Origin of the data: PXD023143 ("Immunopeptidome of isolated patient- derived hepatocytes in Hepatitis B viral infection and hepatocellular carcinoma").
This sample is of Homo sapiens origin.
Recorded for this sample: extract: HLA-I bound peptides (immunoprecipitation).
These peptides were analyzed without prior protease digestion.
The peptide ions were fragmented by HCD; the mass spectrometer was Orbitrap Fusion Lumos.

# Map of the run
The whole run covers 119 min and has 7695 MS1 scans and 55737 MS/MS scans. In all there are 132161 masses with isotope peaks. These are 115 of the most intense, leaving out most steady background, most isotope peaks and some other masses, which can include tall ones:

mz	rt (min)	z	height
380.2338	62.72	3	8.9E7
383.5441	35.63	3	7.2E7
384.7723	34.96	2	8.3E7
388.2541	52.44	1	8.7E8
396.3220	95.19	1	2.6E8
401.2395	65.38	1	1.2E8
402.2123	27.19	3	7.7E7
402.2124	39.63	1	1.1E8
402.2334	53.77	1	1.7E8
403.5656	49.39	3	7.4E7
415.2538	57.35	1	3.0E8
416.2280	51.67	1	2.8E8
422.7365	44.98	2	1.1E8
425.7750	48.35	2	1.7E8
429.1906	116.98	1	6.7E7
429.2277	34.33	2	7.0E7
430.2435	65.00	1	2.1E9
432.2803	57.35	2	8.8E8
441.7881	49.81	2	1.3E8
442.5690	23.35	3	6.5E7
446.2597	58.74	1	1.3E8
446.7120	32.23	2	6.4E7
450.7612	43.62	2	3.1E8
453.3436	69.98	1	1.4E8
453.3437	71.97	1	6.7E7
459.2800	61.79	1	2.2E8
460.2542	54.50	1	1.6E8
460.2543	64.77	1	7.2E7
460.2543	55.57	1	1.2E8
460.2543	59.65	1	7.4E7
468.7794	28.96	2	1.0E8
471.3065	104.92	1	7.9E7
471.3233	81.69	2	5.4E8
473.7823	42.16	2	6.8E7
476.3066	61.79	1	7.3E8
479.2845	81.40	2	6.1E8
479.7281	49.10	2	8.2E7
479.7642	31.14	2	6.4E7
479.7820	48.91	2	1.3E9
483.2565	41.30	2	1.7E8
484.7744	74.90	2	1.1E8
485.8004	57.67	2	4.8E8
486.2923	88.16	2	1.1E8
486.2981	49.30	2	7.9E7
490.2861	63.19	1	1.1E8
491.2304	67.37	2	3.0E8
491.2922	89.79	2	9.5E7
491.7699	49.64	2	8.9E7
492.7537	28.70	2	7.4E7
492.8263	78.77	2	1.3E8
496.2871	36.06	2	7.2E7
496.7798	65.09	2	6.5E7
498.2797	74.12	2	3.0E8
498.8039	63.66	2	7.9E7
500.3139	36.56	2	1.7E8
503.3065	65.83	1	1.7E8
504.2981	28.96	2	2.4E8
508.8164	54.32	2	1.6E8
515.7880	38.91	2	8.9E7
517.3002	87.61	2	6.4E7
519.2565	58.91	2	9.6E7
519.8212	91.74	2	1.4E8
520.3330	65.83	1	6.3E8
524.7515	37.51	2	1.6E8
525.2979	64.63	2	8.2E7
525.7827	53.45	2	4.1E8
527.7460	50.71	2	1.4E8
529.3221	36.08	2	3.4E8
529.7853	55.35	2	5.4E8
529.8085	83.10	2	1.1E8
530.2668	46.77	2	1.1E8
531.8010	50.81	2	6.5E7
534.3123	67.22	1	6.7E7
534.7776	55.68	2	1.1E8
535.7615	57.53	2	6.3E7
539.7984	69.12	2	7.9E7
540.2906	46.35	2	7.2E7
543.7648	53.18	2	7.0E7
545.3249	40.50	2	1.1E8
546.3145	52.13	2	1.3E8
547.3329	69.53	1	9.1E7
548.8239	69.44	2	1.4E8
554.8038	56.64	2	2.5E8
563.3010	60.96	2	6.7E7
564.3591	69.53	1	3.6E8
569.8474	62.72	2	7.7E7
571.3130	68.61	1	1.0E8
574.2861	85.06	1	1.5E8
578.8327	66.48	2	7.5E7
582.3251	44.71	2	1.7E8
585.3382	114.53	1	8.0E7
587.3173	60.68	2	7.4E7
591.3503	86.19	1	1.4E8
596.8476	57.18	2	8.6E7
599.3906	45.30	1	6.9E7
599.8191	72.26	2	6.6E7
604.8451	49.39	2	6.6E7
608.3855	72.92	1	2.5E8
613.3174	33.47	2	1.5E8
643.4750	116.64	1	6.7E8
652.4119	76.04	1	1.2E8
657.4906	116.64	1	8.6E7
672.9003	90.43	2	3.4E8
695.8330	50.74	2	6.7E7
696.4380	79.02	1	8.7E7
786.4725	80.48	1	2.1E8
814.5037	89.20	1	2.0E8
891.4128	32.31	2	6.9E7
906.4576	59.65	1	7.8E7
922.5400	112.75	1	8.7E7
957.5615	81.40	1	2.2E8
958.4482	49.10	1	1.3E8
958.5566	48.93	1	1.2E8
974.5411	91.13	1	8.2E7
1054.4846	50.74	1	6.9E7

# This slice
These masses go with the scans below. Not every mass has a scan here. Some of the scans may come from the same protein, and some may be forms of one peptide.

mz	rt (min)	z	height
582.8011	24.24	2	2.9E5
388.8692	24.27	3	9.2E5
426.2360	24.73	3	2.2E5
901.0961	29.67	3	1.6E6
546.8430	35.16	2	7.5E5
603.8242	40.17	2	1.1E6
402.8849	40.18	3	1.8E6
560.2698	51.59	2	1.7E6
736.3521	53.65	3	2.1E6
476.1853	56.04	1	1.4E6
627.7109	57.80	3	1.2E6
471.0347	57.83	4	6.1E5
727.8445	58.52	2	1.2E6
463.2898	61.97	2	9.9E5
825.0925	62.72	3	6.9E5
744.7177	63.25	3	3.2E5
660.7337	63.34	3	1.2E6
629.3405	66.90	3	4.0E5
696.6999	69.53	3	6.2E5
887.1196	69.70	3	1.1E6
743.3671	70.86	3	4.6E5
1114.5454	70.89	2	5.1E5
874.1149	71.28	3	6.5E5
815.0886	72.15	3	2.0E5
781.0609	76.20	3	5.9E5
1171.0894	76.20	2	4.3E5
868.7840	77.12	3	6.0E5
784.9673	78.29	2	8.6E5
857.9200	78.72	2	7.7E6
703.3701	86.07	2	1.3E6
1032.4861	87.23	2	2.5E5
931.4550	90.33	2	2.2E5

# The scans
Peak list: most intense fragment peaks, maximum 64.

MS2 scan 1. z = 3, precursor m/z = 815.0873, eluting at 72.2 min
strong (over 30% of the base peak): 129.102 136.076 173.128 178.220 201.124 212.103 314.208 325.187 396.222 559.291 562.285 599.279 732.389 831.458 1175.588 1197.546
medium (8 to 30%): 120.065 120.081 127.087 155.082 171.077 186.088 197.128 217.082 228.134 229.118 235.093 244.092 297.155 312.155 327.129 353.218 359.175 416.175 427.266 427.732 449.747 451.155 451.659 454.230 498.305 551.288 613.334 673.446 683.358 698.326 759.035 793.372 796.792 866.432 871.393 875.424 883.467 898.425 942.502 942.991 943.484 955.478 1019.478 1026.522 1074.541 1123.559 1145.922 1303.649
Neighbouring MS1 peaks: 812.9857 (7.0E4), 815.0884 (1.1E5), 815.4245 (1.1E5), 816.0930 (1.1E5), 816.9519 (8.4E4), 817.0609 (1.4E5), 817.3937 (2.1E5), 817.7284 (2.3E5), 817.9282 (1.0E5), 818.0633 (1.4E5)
Ions assigned:
mz,ion
120.065,y1+ +T
235.093,y2+ +D
562.285,y5+ +KQA
732.389,y7+ +GL
831.458,y8+ +V
1074.541,y10+ +NE
1175.588,y11+ +T
1303.649,y12+ +Q
942.991,y18++
201.124,b2+ +TV
314.208,b3+ +L
559.291,b5+ +MN
883.467,b8+ +PNI
217.082,y2-H2O+
416.175,y4-H2O+
173.128,a2+
212.103,internal-NP
228.134,internal-NI
229.118,internal-EV
244.092,internal-NE
325.187,internal-PNI
359.175,internal-LMN
396.222,internal-PNIA
427.266,internal-GLKQ
943.484,y18++ iso1
Top candidate: TVLMNPNIASVQTNEVGLKQADT [confident, 99%]
From: Carbamoyl-phosphate synthase [ammonia], mitochondrial (CPS1, P31327)

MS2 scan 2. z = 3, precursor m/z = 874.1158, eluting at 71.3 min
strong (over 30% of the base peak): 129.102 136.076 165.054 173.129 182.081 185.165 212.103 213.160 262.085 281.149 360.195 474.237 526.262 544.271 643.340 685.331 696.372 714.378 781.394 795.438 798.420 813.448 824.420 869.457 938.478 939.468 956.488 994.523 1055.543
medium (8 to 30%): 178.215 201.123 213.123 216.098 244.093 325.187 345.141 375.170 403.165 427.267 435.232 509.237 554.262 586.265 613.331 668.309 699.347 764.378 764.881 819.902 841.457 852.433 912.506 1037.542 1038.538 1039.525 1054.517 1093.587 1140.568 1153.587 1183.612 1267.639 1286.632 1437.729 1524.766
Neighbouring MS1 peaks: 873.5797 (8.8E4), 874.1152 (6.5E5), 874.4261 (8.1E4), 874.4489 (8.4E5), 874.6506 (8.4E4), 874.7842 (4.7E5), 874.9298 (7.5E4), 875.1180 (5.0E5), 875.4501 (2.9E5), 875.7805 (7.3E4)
Ions assigned:
mz,ion
182.081,y1+ +Y
281.149,y2+ +V
824.420,y7+
994.523,y9+ +GL
1093.587,y10+ +V
1437.729,y13+ +TNE
213.160,b2+ +VL
360.195,b3+ +M[Oxidation]
474.237,b4+ +N
685.331,b6+ +PN
798.420,b7+ +I
869.457,b8+ +A
956.488,b9+ +S
1183.612,b11+ +VQ
554.262,b5-NH3+
668.309,b6-NH3+
781.394,b7-NH3+
852.433,b8-NH3+
938.478,b9-H2O+
939.468,b9-NH3+
1037.542,b10-H2O+
1038.538,b10-NH3+
1267.639,b12-NH3+
185.165,a2+
841.457,a8+
173.129,internal-TV-CO
201.123,internal-TV
212.103,internal-NP
216.098,internal-TN
244.093,internal-NE
262.085,internal-M[Oxidation]N
325.187,internal-PNI
345.141,internal-TNE
375.170,internal-LM[Oxidation]N
427.267,internal-GLKQ
136.076,imm. Y
Top candidate: VLM[Oxidation]NPNIASVQTNEVGLKQADTVY [confident, 99%]
From: Carbamoyl-phosphate synthase [ammonia], mitochondrial (CPS1, P31327)

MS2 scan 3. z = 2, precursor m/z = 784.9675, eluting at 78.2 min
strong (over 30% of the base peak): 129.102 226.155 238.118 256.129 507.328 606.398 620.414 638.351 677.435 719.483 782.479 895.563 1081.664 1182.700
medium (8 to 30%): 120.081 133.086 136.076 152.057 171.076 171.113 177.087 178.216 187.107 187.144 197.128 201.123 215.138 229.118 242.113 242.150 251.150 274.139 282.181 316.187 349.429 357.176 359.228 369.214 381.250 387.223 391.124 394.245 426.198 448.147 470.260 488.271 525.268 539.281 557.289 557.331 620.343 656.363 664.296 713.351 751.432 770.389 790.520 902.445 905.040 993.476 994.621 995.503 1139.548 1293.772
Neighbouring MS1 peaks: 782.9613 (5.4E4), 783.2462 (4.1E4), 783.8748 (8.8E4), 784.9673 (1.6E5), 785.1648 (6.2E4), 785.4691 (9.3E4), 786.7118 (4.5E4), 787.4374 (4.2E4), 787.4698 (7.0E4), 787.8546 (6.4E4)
Ions assigned:
mz,ion
177.087,y2+ +AS
557.331,y6+
782.479,y8+ +PK
895.563,y9+ +L
994.621,y10+ +V
1081.664,y11+ +S
1182.700,y12+ +T
274.139,b3+ +ATT
387.223,b4+ +I
488.271,b5+ +T
1293.772,b13+
256.129,b3-H2O+
369.214,b4-H2O+
470.260,b5-H2O+
557.289,b6-H2O+
656.363,b7-H2O+
359.228,a4+
282.181,internal-PAL
316.187,internal-TTI
381.250,internal-PALV
394.245,internal-PKPA
507.328,internal-PKPAL
606.398,internal-PKPALV
Top candidate: ATTITSVLPKPALVAS [confident, 99%]
From: Carbamoyl-phosphate synthase [ammonia], mitochondrial (CPS1, P31327)

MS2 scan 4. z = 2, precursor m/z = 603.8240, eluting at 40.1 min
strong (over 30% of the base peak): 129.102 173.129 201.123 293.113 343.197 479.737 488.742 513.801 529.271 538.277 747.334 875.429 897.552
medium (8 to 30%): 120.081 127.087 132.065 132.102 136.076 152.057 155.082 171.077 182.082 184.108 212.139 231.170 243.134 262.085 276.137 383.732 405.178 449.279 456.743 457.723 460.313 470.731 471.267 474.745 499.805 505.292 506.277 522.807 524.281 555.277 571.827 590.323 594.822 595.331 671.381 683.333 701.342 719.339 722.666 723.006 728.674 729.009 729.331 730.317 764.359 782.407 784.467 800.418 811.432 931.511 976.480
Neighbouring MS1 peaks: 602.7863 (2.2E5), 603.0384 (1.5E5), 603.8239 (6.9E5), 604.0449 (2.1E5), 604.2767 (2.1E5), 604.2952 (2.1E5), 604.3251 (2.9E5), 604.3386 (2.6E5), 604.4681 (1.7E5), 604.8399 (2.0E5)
Ions assigned:
mz,ion
132.102,y1+ +L
231.170,y2+ +V
460.313,y4+ +KT
931.511,y8+
276.137,b2+ +M[Oxidation]K
405.178,b3+ +E
747.334,b6+ +ENV
875.429,b7+ +K
976.480,b8+ +T
488.742,b8++
538.277,b9++ +V
212.139,b2-CH4SO+
683.333,b6-CH4SO+
811.432,b7-CH4SO+
479.737,b8-H2O++
529.271,b9-H2O++
719.339,a6+
571.827,parent-CH4SO++
594.822,parent-H2O++
Top candidate: M[Oxidation]KEENVKTVL [confident, 99%]
From: Carbamoyl-phosphate synthase [ammonia], mitochondrial (CPS1, P31327)

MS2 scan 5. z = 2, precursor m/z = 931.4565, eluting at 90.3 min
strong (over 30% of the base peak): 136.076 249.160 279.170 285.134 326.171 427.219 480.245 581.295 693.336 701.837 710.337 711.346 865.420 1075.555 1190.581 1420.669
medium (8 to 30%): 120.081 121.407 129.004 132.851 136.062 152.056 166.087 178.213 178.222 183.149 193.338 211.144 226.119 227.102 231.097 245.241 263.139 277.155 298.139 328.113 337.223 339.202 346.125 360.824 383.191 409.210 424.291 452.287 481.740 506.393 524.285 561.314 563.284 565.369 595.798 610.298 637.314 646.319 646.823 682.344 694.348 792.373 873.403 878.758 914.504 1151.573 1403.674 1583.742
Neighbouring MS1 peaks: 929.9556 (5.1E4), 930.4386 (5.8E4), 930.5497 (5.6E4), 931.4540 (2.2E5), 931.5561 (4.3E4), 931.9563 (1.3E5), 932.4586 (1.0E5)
Ions assigned:
mz,ion
166.087,y1+ +F
279.170,y2+ +L
285.134,b2+ +FH
610.298,b5+ +PEV
711.346,b6+ +T
865.420,b8+ +PG
481.740,b9++ +P
1075.555,b10+ +I
1190.581,b11+ +D
595.798,b11++
646.319,b12++ +T
1420.669,b13+ +E
1583.742,b14+ +Y
792.373,b14++
693.336,b6-H2O+
637.314,b12-H2O++
701.837,b13-H2O++
183.149,internal-PI-CO
211.144,internal-PI
227.102,internal-PE
231.097,internal-TE
249.160,internal-YL-CO
277.155,internal-YL
326.171,internal-PEV
328.113,internal-DTE-H2O
346.125,internal-DTE
383.191,internal-GPID
427.219,internal-PEVT
480.245,internal-PGPID
581.295,internal-PEVTPG
120.081,imm. F
136.076,imm. Y
646.823,b12++ iso1
Top candidate: FHPEVTPGPIDTEYLF [confident, 99%]
From: Carbamoyl-phosphate synthase [ammonia], mitochondrial (CPS1, P31327)

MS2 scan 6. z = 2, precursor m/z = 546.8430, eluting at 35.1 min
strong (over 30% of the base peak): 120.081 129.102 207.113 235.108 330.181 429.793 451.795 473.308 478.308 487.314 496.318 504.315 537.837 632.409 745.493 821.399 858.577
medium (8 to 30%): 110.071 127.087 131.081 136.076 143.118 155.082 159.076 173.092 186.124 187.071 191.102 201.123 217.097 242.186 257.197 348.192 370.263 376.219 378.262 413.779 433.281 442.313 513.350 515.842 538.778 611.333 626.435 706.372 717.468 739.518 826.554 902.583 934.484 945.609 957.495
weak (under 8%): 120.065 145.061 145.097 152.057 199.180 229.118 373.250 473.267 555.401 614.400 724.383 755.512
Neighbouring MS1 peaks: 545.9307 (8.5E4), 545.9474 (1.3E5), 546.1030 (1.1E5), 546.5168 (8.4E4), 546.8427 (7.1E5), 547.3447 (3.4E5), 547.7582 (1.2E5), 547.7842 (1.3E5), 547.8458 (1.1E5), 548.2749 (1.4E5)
Ions assigned:
mz,ion
120.065,y1+ +T
191.102,y2+ +A
376.219,y4+ +GK
504.315,y5+ +K
632.409,y6+ +K
745.493,y7+ +I
373.250,y7++
858.577,y8+ +L
429.793,y8++
945.609,y9+ +S
473.308,y9++
235.108,b2+ +FS
348.192,b3+ +L
717.468,b6+ +IKK
902.583,b8+ +GK
451.795,b8++
487.314,b9++ +A
173.092,y2-H2O+
614.400,y6-H2O+
217.097,b2-H2O+
330.181,b3-H2O+
478.308,b9-H2O++
207.113,a2+
537.837,parent-H2O++
186.124,internal-KG
201.123,internal-SL
242.186,internal-IK
257.197,internal-KK
442.313,internal-KKGK
120.081,imm. F
Top candidate: FSLIKKGKAT [confident, 99%]
From: Carbamoyl-phosphate synthase [ammonia], mitochondrial (CPS1, P31327)

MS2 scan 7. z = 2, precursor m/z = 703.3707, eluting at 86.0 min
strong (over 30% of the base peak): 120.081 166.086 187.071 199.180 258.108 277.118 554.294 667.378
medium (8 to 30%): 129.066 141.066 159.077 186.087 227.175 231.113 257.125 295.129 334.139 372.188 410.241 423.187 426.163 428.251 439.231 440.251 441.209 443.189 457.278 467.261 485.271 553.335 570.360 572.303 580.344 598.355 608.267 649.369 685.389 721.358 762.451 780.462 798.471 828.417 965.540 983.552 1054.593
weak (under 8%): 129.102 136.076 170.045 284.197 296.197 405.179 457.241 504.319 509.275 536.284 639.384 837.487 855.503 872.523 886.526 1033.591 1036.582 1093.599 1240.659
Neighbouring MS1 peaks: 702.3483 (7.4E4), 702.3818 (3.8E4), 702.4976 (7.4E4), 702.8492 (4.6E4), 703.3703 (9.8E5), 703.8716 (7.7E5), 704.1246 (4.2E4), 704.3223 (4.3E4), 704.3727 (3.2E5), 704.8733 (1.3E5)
Ions assigned:
mz,ion
166.086,y1+ +F
295.129,y2+ +E
423.187,y4+ +AG
608.267,y6+ +GQ
721.358,y7+ +I
227.175,b2+ +IL
284.197,b3+ +G
428.251,b5+ +SG
485.271,b6+ +G
598.355,b7+ +L
685.389,b8+ +S
798.471,b9+ +I
983.552,b11+ +GQ
1054.593,b12+ +A
1240.659,b14+ +GE
277.118,y2-H2O+
334.139,y3-H2O+
405.179,y4-H2O+
410.241,b5-H2O+
467.261,b6-H2O+
580.344,b7-H2O+
667.378,b8-H2O+
780.462,b9-H2O+
837.487,b10-H2O+
965.540,b11-H2O+
1036.582,b12-H2O+
1093.599,b13-H2O+
199.180,a2+
457.278,a6+
570.360,a7+
129.066,internal-AG
159.077,internal-GE-CO
186.087,internal-GQ
187.071,internal-GE
257.125,internal-GQA
258.108,internal-AGE
120.081,imm. F
Top candidate: ILGSGGLSIGQAGEF [confident, 99%]
From: Carbamoyl-phosphate synthase [ammonia], mitochondrial (CPS1, P31327) (or a close relative)

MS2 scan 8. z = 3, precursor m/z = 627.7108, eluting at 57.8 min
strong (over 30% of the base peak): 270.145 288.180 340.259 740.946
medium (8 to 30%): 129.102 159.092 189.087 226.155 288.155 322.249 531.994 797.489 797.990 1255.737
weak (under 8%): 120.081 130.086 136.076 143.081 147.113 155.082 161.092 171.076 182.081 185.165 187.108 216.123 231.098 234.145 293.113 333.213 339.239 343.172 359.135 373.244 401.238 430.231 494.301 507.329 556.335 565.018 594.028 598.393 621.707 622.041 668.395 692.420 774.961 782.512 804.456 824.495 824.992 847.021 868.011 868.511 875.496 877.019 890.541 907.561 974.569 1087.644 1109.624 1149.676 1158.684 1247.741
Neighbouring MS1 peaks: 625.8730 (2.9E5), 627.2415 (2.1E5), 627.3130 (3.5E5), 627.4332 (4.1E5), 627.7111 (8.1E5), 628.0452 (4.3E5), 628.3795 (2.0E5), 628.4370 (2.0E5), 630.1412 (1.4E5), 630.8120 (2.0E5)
Ions assigned:
mz,ion
147.113,y1+ +K
234.145,y2+ +S
333.213,y3+ +V
804.456,y7+
875.496,y8+ +A
974.569,y9+ +V
1087.644,y10+ +L
1158.684,y11+ +A
1255.737,y12+ +P
692.420,y13++ +K
740.946,y14++ +P
797.489,y15++ +L
531.994,y15+++
847.021,y16++ +V
565.018,y16+++
890.541,y17++ +S
594.028,y17+++
189.087,b2+ +TS
288.155,b3+ +V
401.238,b4+ +L
907.561,b9+
774.961,b15++
824.495,b16++ +V
868.011,b17++ +S
129.102,y1-H2O+
130.086,y1-NH3+
171.076,b2-H2O+
270.145,b3-H2O+
161.092,a2+
373.244,a4+
621.707,parent-H2O+++
622.041,parent-NH3+++
187.108,internal-SV
226.155,internal-PK
339.239,internal-LPK
507.329,internal-PKPAL
797.990,y15++ iso1
824.992,b16++ iso1
868.511,b17++ iso1
Top candidate: TSVLPKPALVASRVEVSK [confident, 99%]
From: Carbamoyl-phosphate synthase [ammonia], mitochondrial (CPS1, P31327)

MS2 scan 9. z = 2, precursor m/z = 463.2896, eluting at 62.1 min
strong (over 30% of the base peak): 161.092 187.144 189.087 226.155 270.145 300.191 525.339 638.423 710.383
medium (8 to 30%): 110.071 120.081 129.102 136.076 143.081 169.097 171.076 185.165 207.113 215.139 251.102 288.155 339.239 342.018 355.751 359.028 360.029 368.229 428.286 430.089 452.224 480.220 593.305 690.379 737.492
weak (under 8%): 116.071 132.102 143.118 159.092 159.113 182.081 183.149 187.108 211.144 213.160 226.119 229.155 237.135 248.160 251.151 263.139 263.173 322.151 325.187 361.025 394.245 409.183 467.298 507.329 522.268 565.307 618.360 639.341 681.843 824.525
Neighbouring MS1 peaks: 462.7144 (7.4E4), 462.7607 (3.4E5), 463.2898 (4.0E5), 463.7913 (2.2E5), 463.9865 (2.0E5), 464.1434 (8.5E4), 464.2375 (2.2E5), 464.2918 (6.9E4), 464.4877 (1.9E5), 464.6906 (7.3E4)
Relative to scan 8, this peptide measures about 955.55 Da lighter. Recurring here: scan 8's b2+ and b3+. Moved by the same mass, divided by the ion's charge: that scan's y10+ to 132.102 (y1+ here), y12+ to 300.191 (y3+ here), y14++ to 263.173 (y5++ here).
Ions assigned:
mz,ion
132.102,y1+ +L
300.191,y3+ +PA
428.286,y4+ +K
525.339,y5+ +P
263.173,y5++
638.423,y6+ +L
737.492,y7+ +V
824.525,y8+ +S
189.087,b2+ +TS
288.155,b3+ +V
171.076,b2-H2O+
270.145,b3-H2O+
161.092,a2+
159.113,internal-SV-CO
169.097,internal-PA
183.149,internal-LP-CO
185.165,internal-VL-CO
187.108,internal-SV
211.144,internal-LP
213.160,internal-VL
226.155,internal-PK
339.239,internal-LPK
394.245,internal-PKPA
Top candidate: TSVLPKPAL [confident, 99%]
From: Carbamoyl-phosphate synthase [ammonia], mitochondrial (CPS1, P31327)

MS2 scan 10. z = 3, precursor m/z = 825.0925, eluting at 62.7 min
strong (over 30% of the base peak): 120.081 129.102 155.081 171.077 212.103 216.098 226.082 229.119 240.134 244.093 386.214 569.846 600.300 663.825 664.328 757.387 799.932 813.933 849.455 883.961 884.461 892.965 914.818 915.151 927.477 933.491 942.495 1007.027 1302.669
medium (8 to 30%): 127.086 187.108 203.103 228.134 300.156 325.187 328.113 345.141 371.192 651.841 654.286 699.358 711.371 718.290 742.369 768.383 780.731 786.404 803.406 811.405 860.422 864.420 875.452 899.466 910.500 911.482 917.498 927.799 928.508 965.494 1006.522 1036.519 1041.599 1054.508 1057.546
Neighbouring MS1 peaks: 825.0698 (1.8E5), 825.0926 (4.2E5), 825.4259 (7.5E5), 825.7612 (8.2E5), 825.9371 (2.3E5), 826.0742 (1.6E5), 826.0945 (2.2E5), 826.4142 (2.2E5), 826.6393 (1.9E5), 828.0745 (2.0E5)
Ions assigned:
mz,ion
600.300,b5+
928.508,b8+ +KTV
1041.599,b9+ +L
1302.669,b11+ +M[Oxidation]N
651.841,b11++
757.387,b13++ +PN
813.933,b14++ +I
849.455,b15++ +A
892.965,b16++ +S
942.495,b17++ +V
1006.522,b18++ +Q
229.119,y2-H2O+
240.134,b2-H2O+
711.371,b6-NH3+
910.500,b8-H2O+
911.482,b8-NH3+
883.961,b16-H2O++
884.461,b16-NH3++
933.491,b17-H2O++
325.187,internal-PNI
345.141,internal-TNE
1007.027,b18++ iso1
Top candidate: KEENVKTVLM[Oxidation]NPNIASVQTNEV [probable, 90%]
From: Carbamoyl-phosphate synthase [ammonia], mitochondrial (CPS1, P31327)

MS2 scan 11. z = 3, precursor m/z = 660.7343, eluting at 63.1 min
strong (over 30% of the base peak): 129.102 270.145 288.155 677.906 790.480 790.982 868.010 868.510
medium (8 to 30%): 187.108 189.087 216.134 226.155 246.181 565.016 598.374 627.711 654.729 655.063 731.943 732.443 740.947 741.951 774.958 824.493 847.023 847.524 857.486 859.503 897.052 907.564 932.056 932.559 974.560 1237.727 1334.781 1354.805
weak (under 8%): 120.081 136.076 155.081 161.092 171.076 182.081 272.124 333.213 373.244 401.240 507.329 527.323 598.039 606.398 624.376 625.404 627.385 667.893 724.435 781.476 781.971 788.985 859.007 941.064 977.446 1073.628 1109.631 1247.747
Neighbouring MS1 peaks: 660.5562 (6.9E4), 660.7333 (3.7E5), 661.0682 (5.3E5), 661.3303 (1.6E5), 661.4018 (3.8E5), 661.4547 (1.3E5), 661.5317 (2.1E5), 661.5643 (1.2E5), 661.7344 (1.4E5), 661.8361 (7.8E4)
Compared with scan 8, this peptide measures about 99.07 Da heavier. Shared peaks include scan 8's b2+, b3+, b4+, b9+, b15++, b16++ and b17++. Moved by the same mass: that scan's y1+ to 246.181 (y2+ here), y2+ to 333.213 (y3+ here), y8+ to 974.560 (y9+ here), y9+ to 1073.628 (y10+ here), y12+ to 1354.805 (y13+ here).
Ions assigned:
mz,ion
246.181,y2+ +KV
333.213,y3+ +S
974.560,y9+
1073.628,y10+ +V
1354.805,y13+ +PAL
677.906,y13++
741.951,y14++ +K
790.480,y15++ +P
847.023,y16++ +L
565.016,y16+++
598.039,y17+++ +V
189.087,b2+ +TS
288.155,b3+ +V
401.240,b4+ +L
907.564,b9+
774.958,b15++
824.493,b16++ +V
868.010,b17++ +S
932.056,b18++ +K
781.476,y15-H2O++
781.971,y15-NH3++
171.076,b2-H2O+
270.145,b3-H2O+
859.007,b17-H2O++
859.503,b17-NH3++
161.092,a2+
373.244,a4+
654.729,parent-H2O+++
655.063,parent-NH3+++
187.108,internal-SV
216.134,internal-SK
226.155,internal-PK
507.329,internal-PKPAL
606.398,internal-PKPALV
598.374,y17+++ iso1
790.982,y15++ iso1
847.524,y16++ iso1
868.510,b17++ iso1
932.559,b18++ iso1
Top candidate: TSVLPKPALVASRVEVSKV [confident, 99%]
From: Carbamoyl-phosphate synthase [ammonia], mitochondrial (CPS1, P31327)

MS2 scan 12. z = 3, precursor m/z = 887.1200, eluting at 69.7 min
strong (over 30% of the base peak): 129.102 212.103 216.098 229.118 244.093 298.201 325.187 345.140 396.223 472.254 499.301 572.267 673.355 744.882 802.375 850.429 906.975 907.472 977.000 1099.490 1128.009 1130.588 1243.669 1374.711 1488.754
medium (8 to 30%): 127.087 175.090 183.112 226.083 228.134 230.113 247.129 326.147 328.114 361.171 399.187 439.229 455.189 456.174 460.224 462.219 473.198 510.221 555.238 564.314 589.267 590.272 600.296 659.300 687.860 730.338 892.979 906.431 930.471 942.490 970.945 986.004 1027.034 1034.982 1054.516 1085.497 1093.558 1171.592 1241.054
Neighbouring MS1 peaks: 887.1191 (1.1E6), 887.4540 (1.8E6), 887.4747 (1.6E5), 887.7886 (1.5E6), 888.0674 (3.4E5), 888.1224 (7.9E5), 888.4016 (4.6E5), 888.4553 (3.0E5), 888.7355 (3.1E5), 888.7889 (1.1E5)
Relative to scan 10, the neutral mass is about 186.08 Da heavier. Moved by the same mass, divided by the ion's charge: scan 10's b11+ to 1488.754 (b13+ here), b11++ to 744.882 (b13++ here), b13++ to 850.429 (b15++ here), b14++ to 906.975 (b16++ here), b15++ to 942.490 (b17++ here).
Ions assigned:
mz,ion
247.129,y2+ +EV
361.171,y3+ +N
462.219,y4+ +T
590.272,y5+ +Q
1171.592,y11+
460.224,b4+
589.267,b5+ +E
802.375,b7+ +NV
930.471,b8+ +K
1130.588,b10+ +TV
1243.669,b11+ +L
1374.711,b12+ +M
687.860,b12++
1488.754,b13+ +N
744.882,b13++
850.429,b15++ +PN
906.975,b16++ +I
942.490,b17++ +A
986.004,b18++ +S
229.118,y2-H2O+
572.267,y5-H2O+
977.000,b18-H2O++
1027.034,b19-NH3++
175.090,a2+
325.187,internal-PNI
326.147,internal-NPN
345.140,internal-TNE
396.223,internal-PNIA
439.229,internal-NPNI
473.198,internal-QTNE
907.472,b16++ iso1
Top candidate: AMKEENVKTVLMNPNIASVQTNEV [confident, 99%]
From: Carbamoyl-phosphate synthase [ammonia], mitochondrial (CPS1, P31327)

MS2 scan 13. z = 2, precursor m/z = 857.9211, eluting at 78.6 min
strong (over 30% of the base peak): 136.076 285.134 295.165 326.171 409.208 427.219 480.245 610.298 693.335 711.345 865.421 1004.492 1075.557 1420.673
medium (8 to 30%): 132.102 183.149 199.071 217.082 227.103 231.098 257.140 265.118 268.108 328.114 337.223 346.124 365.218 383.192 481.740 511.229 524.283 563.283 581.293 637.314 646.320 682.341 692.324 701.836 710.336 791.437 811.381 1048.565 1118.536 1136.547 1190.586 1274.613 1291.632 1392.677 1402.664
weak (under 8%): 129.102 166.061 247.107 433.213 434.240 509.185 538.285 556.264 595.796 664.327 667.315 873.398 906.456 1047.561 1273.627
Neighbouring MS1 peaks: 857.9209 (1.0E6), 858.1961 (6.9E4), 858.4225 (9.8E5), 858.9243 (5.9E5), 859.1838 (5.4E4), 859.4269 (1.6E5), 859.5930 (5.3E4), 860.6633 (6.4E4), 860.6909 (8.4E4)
Compared with scan 5, the neutral mass is about 147.07 Da lighter. Recurring here: that scan's b6+, b8+, b9++, b10+, b11+, b11++, b12++ and b13+. Moved by the same mass: that scan's y2+ to 132.102 (y1+ here).
Ions assigned:
mz,ion
132.102,y1+ +L
295.165,y2+ +Y
1004.492,y9+
285.134,b2+ +FH
511.229,b4+ +PE
610.298,b5+ +V
711.345,b6+ +T
865.421,b8+ +PG
433.213,b8++
481.740,b9++ +P
1075.557,b10+ +I
538.285,b10++
1190.586,b11+ +D
595.796,b11++
1291.632,b12+ +T
646.320,b12++
1420.673,b13+ +E
693.335,b6-H2O+
1273.627,b12-H2O+
637.314,b12-H2O++
1402.664,b13-H2O+
701.836,b13-H2O++
257.140,a2+
1047.561,a10+
1392.677,a13+
199.071,internal-DT-H2O
217.082,internal-DT
227.103,internal-PE
231.098,internal-TE
326.171,internal-PEV
328.114,internal-DTE-H2O
346.124,internal-DTE
365.218,internal-PGPI
383.192,internal-GPID
427.219,internal-PEVT
480.245,internal-PGPID
509.185,internal-DTEY
556.264,internal-PIDTE
581.293,internal-PEVTPG
136.076,imm. Y
1048.565,a10+ iso1
Top candidate: FHPEVTPGPIDTEYL [confident, 99%]
From: Carbamoyl-phosphate synthase [ammonia], mitochondrial (CPS1, P31327)

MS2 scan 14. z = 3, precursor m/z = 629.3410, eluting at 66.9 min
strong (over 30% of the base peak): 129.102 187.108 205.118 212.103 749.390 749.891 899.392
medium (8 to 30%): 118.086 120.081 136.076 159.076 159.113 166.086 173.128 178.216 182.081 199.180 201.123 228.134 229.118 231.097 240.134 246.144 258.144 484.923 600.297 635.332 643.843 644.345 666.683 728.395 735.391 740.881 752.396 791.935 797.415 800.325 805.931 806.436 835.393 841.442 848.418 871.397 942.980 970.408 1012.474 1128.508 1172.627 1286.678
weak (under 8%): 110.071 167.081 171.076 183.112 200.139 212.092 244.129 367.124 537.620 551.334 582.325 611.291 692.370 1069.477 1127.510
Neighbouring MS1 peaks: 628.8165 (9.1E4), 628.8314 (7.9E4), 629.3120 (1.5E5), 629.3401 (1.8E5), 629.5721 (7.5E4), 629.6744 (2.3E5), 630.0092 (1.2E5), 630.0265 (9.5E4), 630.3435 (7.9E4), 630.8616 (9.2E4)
Ions assigned:
mz,ion
118.086,y1+ +V
205.118,y2+ +S
258.144,b2+ +KE
600.297,b5+ +ENV
728.395,b6+ +K
1172.627,b10+
1286.678,b11+ +N
643.843,b11++
692.370,b12++ +P
749.390,b13++ +N
805.931,b14++ +I
841.442,b15++ +A
187.108,y2-H2O+
582.325,y6-H2O+
240.134,b2-H2O+
635.332,b11-NH3++
740.881,b13-NH3++
797.415,b14-NH3++
644.345,b11++ iso1
749.891,b13++ iso1
806.436,b14++ iso1
Top candidate: KEENVKTVLMNPNIASV [confident, 99%]
From: Carbamoyl-phosphate synthase [ammonia], mitochondrial (CPS1, P31327)

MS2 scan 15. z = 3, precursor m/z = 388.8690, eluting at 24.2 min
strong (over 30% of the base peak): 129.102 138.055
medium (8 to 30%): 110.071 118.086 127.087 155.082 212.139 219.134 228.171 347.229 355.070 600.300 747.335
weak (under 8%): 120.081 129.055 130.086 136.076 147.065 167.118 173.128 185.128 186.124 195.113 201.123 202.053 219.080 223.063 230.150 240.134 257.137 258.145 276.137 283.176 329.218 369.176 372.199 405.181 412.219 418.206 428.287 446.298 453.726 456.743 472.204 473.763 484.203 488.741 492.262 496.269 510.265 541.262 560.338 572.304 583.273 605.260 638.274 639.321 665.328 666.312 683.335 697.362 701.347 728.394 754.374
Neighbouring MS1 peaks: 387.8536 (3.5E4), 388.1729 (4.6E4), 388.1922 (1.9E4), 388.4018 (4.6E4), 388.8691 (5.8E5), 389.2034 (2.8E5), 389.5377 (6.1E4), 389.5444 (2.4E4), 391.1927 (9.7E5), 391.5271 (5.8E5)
Ions assigned:
mz,ion
118.086,y1+ +V
219.134,y2+ +T
347.229,y3+ +K
446.298,y4+ +V
560.338,y5+ +N
473.763,y8++ +KEE
219.080,b2+ +AM[Oxidation]
605.260,b5+ +KEE
201.123,y2-H2O+
329.218,y3-H2O+
428.287,y4-H2O+
155.082,b2-CH4SO+
283.176,b3-CH4SO+
412.219,b4-CH4SO+
541.262,b5-CH4SO+
754.374,b7-CH4SO+
405.181,internal-M[Oxidation]KE
472.204,internal-EENV
Top candidate: AM[Oxidation]KEENVKTV [confident, 99%]
From: Carbamoyl-phosphate synthase [ammonia], mitochondrial (CPS1, P31327)

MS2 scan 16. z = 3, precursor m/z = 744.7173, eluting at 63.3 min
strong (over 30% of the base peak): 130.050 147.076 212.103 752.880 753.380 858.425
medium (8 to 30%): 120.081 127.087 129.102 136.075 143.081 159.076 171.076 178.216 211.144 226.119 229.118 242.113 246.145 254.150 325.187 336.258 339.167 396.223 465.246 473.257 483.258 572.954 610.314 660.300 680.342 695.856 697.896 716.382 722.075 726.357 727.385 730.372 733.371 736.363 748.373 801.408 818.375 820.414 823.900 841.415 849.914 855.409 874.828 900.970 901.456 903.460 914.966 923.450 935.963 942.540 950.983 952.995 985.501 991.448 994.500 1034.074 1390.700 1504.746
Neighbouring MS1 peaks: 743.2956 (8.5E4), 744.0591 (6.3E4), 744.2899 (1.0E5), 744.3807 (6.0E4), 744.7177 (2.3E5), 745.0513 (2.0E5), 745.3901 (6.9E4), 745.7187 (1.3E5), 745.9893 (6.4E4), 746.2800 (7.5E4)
Ions assigned:
mz,ion
147.076,y1+ +Q
246.145,y2+ +V
818.375,b7+
1390.700,b12+
695.856,b12++
1504.746,b13+ +N
752.880,b13++
801.408,b14++ +P
858.425,b15++ +N
914.966,b16++ +I
130.050,y1-NH3+
229.118,y2-NH3+
849.914,b15-NH3++
325.187,internal-PNI
396.223,internal-PNIA
483.258,internal-PNIAS
753.380,b13++ iso1
Top candidate: AM[Oxidation]KEENVKTVLMNPNIASVQ [probable, 85%]
From: Carbamoyl-phosphate synthase [ammonia], mitochondrial (CPS1, P31327)

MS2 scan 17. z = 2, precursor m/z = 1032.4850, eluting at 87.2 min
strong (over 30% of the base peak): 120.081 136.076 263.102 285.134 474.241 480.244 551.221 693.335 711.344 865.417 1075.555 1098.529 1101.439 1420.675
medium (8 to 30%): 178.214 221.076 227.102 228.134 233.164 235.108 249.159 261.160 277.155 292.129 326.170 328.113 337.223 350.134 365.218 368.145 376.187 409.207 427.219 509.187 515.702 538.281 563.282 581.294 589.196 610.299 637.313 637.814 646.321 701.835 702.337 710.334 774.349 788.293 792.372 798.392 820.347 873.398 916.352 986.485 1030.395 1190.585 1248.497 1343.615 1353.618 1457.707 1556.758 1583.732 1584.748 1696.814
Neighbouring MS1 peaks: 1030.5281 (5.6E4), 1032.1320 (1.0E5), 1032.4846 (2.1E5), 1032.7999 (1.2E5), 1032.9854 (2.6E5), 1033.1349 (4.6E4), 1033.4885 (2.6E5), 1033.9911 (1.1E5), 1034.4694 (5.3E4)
Against scan 5, this peptide measures about 202.06 Da heavier. Recurring here: scan 5's b6+, b8+, b10+, b11+, b12++, b13+, b14+ and b14++. Shifted by that mass: that scan's y1+ to 368.145 (y3+ here).
Ions assigned:
mz,ion
221.076,y2+ +DS
368.145,y3+ +F
1353.618,y12+
285.134,b2+ +FH
610.299,b5+ +PEV
711.344,b6+ +T
865.417,b8+ +PG
1075.555,b10+ +PI
538.281,b10++
1190.585,b11+ +D
646.321,b12++ +T
1420.675,b13+ +E
1583.732,b14+ +Y
792.372,b14++
1696.814,b15+ +L
350.134,y3-H2O+
693.335,b6-H2O+
637.313,b12-H2O++
701.835,b13-H2O++
227.102,internal-PE
233.164,internal-LF-CO
235.108,internal-FD-CO
249.159,internal-YL-CO
261.160,internal-LF
263.102,internal-FD
277.155,internal-YL
326.170,internal-PEV
365.218,internal-PGPI
376.187,internal-LFD
427.219,internal-PEVT
480.244,internal-PGPID
509.187,internal-DTEY
581.294,internal-PEVTPG
120.081,imm. F
136.076,imm. Y
637.814,b12-H2O++ iso1
702.337,b13-H2O++ iso1
1584.748,b14+ iso1
Top candidate: FHPEVTPGPIDTEYLFDS [confident, 99%]
From: Carbamoyl-phosphate synthase [ammonia], mitochondrial (CPS1, P31327)

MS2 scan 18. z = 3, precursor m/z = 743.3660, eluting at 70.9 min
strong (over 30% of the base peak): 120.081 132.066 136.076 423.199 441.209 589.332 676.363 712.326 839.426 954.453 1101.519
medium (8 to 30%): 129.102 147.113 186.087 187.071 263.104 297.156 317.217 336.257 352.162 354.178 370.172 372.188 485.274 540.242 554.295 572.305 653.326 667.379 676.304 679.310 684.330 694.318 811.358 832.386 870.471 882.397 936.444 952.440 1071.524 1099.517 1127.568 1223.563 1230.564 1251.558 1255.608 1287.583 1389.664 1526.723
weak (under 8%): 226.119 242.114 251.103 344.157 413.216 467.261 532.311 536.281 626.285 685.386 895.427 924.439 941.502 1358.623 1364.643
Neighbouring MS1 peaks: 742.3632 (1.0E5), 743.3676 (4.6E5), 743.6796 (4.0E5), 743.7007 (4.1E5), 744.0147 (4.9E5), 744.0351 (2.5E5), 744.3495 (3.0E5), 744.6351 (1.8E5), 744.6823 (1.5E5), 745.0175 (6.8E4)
Ions assigned:
mz,ion
147.113,y1+ +K
317.217,y3+ +AV
532.311,y5+ +SQ
589.332,y6+ +G
676.363,y7+ +S
839.426,y8+ +Y
954.453,y9+ +D
1101.519,y10+ +F
1230.564,y11+ +E
1287.583,y12+ +G
1358.623,y13+ +A
372.188,b5+
485.274,b6+ +L
572.305,b7+ +S
685.386,b8+ +I
870.471,b10+ +GQ
941.502,b11+ +A
1127.568,b13+ +GE
1389.664,b15+ +FD
129.102,y1-H2O+
936.444,y9-H2O+
297.156,b4-H2O+
354.178,b5-H2O+
467.261,b6-H2O+
554.295,b7-H2O+
667.379,b8-H2O+
186.087,internal-GQ
187.071,internal-GE
251.103,internal-YS
263.104,internal-FD
344.157,internal-GSQA
120.081,imm. F
136.076,imm. Y
Top candidate: LGSGGLSIGQAGEFDYSGSQAVK [confident, 99%]
From: Carbamoyl-phosphate synthase [ammonia], mitochondrial (CPS1, P31327)

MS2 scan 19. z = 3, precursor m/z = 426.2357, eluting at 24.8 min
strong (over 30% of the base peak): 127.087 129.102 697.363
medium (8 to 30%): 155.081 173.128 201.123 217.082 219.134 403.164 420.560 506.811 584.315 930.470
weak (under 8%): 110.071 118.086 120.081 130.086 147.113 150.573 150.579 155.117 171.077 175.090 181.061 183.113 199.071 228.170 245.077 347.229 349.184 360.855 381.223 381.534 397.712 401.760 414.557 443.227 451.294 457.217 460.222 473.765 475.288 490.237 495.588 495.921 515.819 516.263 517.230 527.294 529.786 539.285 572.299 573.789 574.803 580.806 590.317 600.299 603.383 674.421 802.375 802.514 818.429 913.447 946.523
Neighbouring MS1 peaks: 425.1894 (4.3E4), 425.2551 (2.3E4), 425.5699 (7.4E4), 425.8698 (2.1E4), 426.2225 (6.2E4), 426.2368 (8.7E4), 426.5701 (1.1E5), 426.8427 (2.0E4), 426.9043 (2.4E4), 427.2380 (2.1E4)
Relative to scan 15, this peptide measures about 112.10 Da heavier. Shared peaks include that scan's y1+, y2+, y3+ and y8++.
Ions assigned:
mz,ion
118.086,y1+ +V
219.134,y2+ +T
347.229,y3+ +K
818.429,y7+
946.523,y8+ +K
473.765,y8++
539.285,y9++ +M
574.803,y10++ +A
930.470,b8+
529.786,b9++ +K
201.123,y2-H2O+
183.113,b2-NH3+
913.447,b8-NH3+
420.560,parent-NH3+++
Top candidate: KAMKEENVKTV [confident, 99%]
From: Carbamoyl-phosphate synthase [ammonia], mitochondrial (CPS1, P31327)
Likely interfering peptide: DEEVKAKQSLK/3 at m/z 425.57, with y1+ 147.113, b2+ 245.077, y4+ 475.288, y5+ 603.383, y6+ 674.421, y7+ 802.514

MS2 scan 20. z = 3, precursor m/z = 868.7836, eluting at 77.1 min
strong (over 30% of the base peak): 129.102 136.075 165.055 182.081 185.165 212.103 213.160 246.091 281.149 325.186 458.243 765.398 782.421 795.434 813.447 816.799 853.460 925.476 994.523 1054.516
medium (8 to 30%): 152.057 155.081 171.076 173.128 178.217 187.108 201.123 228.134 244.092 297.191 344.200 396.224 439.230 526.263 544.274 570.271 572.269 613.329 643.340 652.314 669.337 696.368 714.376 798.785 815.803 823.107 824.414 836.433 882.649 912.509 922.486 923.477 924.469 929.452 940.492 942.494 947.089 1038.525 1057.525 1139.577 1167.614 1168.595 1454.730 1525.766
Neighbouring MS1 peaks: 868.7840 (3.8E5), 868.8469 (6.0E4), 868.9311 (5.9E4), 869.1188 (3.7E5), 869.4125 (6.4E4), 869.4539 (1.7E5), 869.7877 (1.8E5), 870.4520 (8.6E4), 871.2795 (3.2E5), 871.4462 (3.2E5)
Relative to scan 2, the neutral mass is about 16.00 Da lighter. The peaks in common include scan 2's b2+, y1+, y2+, y7+ and y9+. Moved by the same mass: scan 2's b3+ to 344.200, b4+ to 458.243, b6+ to 669.337, b7+ to 782.421, b8+ to 853.460.
Ions assigned:
mz,ion
182.081,y1+ +Y
281.149,y2+ +V
824.414,y7+
994.523,y9+ +GL
213.160,b2+ +VL
344.200,b3+ +M
458.243,b4+ +N
669.337,b6+ +PN
782.421,b7+ +I
853.460,b8+ +A
940.492,b9+ +S
1167.614,b11+ +VQ
652.314,b6-NH3+
765.398,b7-NH3+
836.433,b8-NH3+
922.486,b9-H2O+
185.165,a2+
173.128,internal-TV-CO
187.108,internal-SV
201.123,internal-TV
212.103,internal-NP
228.134,internal-NI
244.092,internal-NE
246.091,internal-MN
325.186,internal-PNI
396.224,internal-PNIA
439.230,internal-NPNI
136.075,imm. Y
Top candidate: VLMNPNIASVQTNEVGLKQADTVY [confident, 99%]
From: Carbamoyl-phosphate synthase [ammonia], mitochondrial (CPS1, P31327)

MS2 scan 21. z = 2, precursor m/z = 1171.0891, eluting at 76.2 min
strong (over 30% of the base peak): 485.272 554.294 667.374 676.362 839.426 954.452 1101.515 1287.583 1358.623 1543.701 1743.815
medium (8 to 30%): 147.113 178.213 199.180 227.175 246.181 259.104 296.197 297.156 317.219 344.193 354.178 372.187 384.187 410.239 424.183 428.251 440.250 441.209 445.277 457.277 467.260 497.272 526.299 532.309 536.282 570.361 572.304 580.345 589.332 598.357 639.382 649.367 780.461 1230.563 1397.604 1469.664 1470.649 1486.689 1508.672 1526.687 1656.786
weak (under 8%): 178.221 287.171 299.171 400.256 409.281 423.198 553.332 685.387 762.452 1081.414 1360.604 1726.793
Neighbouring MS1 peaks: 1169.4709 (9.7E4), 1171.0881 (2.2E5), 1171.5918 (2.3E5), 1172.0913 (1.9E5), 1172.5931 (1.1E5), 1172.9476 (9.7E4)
Against scan 18, the neutral mass is about 113.09 Da heavier. Shared peaks include scan 18's y6+, y7+, y8+, y9+, y10+, y11+, y12+ and y13+. Moved by the same mass: that scan's b5+ to 485.272 (b6+ here), b6+ to 598.357 (b7+ here), b7+ to 685.387 (b8+ here).
Ions assigned:
mz,ion
147.113,y1+ +K
246.181,y2+ +V
317.219,y3+ +A
445.277,y4+ +Q
532.309,y5+ +S
589.332,y6+ +G
676.362,y7+ +S
839.426,y8+ +Y
954.452,y9+ +D
1101.515,y10+ +F
1230.563,y11+ +E
1287.583,y12+ +G
1358.623,y13+ +A
1486.689,y14+ +Q
1543.701,y15+ +G
1656.786,y16+ +I
1743.815,y17+ +S
227.175,b2+ +IL
428.251,b5+ +GSG
485.272,b6+ +G
598.357,b7+ +L
685.387,b8+ +S
572.304,y6-NH3+
1469.664,y14-NH3+
1526.687,y15-NH3+
1726.793,y17-NH3+
410.239,b5-H2O+
467.260,b6-H2O+
580.345,b7-H2O+
667.374,b8-H2O+
780.461,b9-H2O+
199.180,a2+
400.256,a5+
457.277,a6+
570.361,a7+
259.104,internal-GSGG
299.171,internal-IGQ
Top candidate: ILGSGGLSIGQAGEFDYSGSQAVK [confident, 99%]
From: Carbamoyl-phosphate synthase [ammonia], mitochondrial (CPS1, P31327)

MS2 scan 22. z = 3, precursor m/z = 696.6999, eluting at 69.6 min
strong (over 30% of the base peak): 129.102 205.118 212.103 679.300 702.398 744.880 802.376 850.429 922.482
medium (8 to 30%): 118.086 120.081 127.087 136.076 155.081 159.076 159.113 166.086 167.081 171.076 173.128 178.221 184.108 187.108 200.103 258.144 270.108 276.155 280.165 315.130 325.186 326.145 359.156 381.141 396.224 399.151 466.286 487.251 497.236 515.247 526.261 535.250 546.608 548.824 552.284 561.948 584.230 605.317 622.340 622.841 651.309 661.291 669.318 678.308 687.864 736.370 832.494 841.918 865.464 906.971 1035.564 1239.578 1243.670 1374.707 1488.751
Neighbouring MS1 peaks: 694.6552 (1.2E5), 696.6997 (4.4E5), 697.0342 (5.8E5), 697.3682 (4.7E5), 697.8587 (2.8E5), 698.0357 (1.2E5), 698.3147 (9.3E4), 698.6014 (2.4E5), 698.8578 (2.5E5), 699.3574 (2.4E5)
Against scan 14, this peptide measures about 202.08 Da heavier. Recurring here: scan 14's y1+ and y2+. Shifted by that mass, divided by the ion's charge: that scan's b5+ to 802.376 (b7+ here), b10+ to 1374.707 (b12+ here), b11+ to 1488.751 (b13+ here), b11++ to 744.880 (b13++ here), b13++ to 850.429 (b15++ here).
Ions assigned:
mz,ion
118.086,y1+ +V
205.118,y2+ +S
276.155,y3+ +A
802.376,b7+
1243.670,b11+
622.340,b11++
1374.707,b12+ +M
687.864,b12++
1488.751,b13+ +N
744.880,b13++
850.429,b15++ +PN
906.971,b16++ +I
187.108,y2-H2O+
258.144,y3-H2O+
736.370,b13-NH3++
841.918,b15-NH3++
325.186,internal-PNI
326.145,internal-NPN
396.224,internal-PNIA
622.841,b11++ iso1
Top candidate: AMKEENVKTVLMNPNIASV [probable, 90%]
From: Carbamoyl-phosphate synthase [ammonia], mitochondrial (CPS1, P31327)

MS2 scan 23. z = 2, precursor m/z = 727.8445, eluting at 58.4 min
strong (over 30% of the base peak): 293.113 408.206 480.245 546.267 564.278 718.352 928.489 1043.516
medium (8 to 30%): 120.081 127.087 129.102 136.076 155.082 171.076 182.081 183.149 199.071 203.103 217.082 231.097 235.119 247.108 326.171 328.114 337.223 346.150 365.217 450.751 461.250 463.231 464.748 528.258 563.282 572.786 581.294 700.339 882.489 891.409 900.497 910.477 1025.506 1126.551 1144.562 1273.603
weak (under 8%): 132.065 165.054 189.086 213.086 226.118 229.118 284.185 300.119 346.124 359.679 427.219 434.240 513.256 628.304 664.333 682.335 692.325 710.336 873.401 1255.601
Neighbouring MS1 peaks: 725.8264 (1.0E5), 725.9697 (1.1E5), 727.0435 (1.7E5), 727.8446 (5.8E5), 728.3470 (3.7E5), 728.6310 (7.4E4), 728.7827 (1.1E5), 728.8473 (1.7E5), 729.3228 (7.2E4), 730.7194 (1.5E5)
Ions assigned:
mz,ion
182.081,y1+ +Y
891.409,y8+
235.119,b2+ +HP
463.231,b4+ +EV
564.278,b5+ +T
718.352,b7+ +PG
359.679,b7++
408.206,b8++ +P
928.489,b9+ +I
464.748,b9++
1043.516,b10+ +D
1144.562,b11+ +T
572.786,b11++
1273.603,b12+ +E
293.113,y2-H2O+
873.401,y8-H2O+
346.150,b3-H2O+
546.267,b5-H2O+
700.339,b7-H2O+
910.477,b9-H2O+
1025.506,b10-H2O+
513.256,b10-H2O++
1126.551,b11-H2O+
1255.601,b12-H2O+
628.304,b12-H2O++
900.497,a9+
127.087,internal-PG-CO
155.082,internal-PG
189.086,internal-DT-CO
199.071,internal-DT-H2O
203.103,internal-TE-CO
213.086,internal-TE-H2O
217.082,internal-DT
229.118,internal-EV
231.097,internal-TE
326.171,internal-PEV
328.114,internal-DTE-H2O
346.124,internal-DTE
365.217,internal-PGPI
427.219,internal-PEVT
480.245,internal-PGPID
581.294,internal-PEVTPG
136.076,imm. Y
Top candidate: HPEVTPGPIDTEY [confident, 99%]
From: Carbamoyl-phosphate synthase [ammonia], mitochondrial (CPS1, P31327)

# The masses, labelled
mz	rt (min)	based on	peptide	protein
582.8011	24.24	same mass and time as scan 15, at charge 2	AM[Oxidation]KEENVKTV	CPS1
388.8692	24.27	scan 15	AM[Oxidation]KEENVKTV	CPS1
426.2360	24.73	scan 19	KAMKEENVKTV	CPS1
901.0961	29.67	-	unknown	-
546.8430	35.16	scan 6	FSLIKKGKAT	CPS1
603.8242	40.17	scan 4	M[Oxidation]KEENVKTVL	CPS1
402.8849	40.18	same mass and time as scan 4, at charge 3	M[Oxidation]KEENVKTVL	CPS1
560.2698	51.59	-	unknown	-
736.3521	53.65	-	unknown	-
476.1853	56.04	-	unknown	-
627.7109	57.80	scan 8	TSVLPKPALVASRVEVSK	CPS1
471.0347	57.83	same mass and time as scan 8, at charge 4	TSVLPKPALVASRVEVSK	CPS1
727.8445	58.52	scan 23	HPEVTPGPIDTEY	CPS1
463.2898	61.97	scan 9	TSVLPKPAL	CPS1
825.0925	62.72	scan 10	KEENVKTVLM[Oxidation]NPNIASVQTNEV	CPS1
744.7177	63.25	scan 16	AM[Oxidation]KEENVKTVLMNPNIASVQ	CPS1
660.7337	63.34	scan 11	TSVLPKPALVASRVEVSKV	CPS1
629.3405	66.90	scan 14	KEENVKTVLMNPNIASV	CPS1
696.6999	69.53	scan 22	AMKEENVKTVLMNPNIASV	CPS1
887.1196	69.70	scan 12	AMKEENVKTVLMNPNIASVQTNEV	CPS1
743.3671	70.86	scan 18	LGSGGLSIGQAGEFDYSGSQAVK	CPS1
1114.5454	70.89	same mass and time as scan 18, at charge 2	LGSGGLSIGQAGEFDYSGSQAVK	CPS1
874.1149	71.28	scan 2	VLM[Oxidation]NPNIASVQTNEVGLKQADTVY	CPS1
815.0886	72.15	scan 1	TVLMNPNIASVQTNEVGLKQADT	CPS1
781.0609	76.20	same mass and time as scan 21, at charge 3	ILGSGGLSIGQAGEFDYSGSQAVK	CPS1
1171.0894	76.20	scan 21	ILGSGGLSIGQAGEFDYSGSQAVK	CPS1
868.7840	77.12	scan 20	VLMNPNIASVQTNEVGLKQADTVY	CPS1
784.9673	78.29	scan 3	ATTITSVLPKPALVAS	CPS1
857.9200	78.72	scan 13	FHPEVTPGPIDTEYL	CPS1
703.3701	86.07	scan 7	ILGSGGLSIGQAGEF	CPS1 (or a close relative)
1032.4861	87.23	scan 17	FHPEVTPGPIDTEYLFDS	CPS1
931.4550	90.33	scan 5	FHPEVTPGPIDTEYLF	CPS1

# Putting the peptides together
- Scans 1, 2, 3, 4, 5, 6, 7, 8, 9, 10, 11, 12, 13, 14, 15, 16, 17, 18, 19, 20, 21, 22 and 23: 22 peptides of Carbamoyl-phosphate synthase [ammonia], mitochondrial (CPS1, P31327). These scans cover residues 376-393, 395-425 and 427-483 of its 1500 residues. 1 of the peptides could also come from a close relative.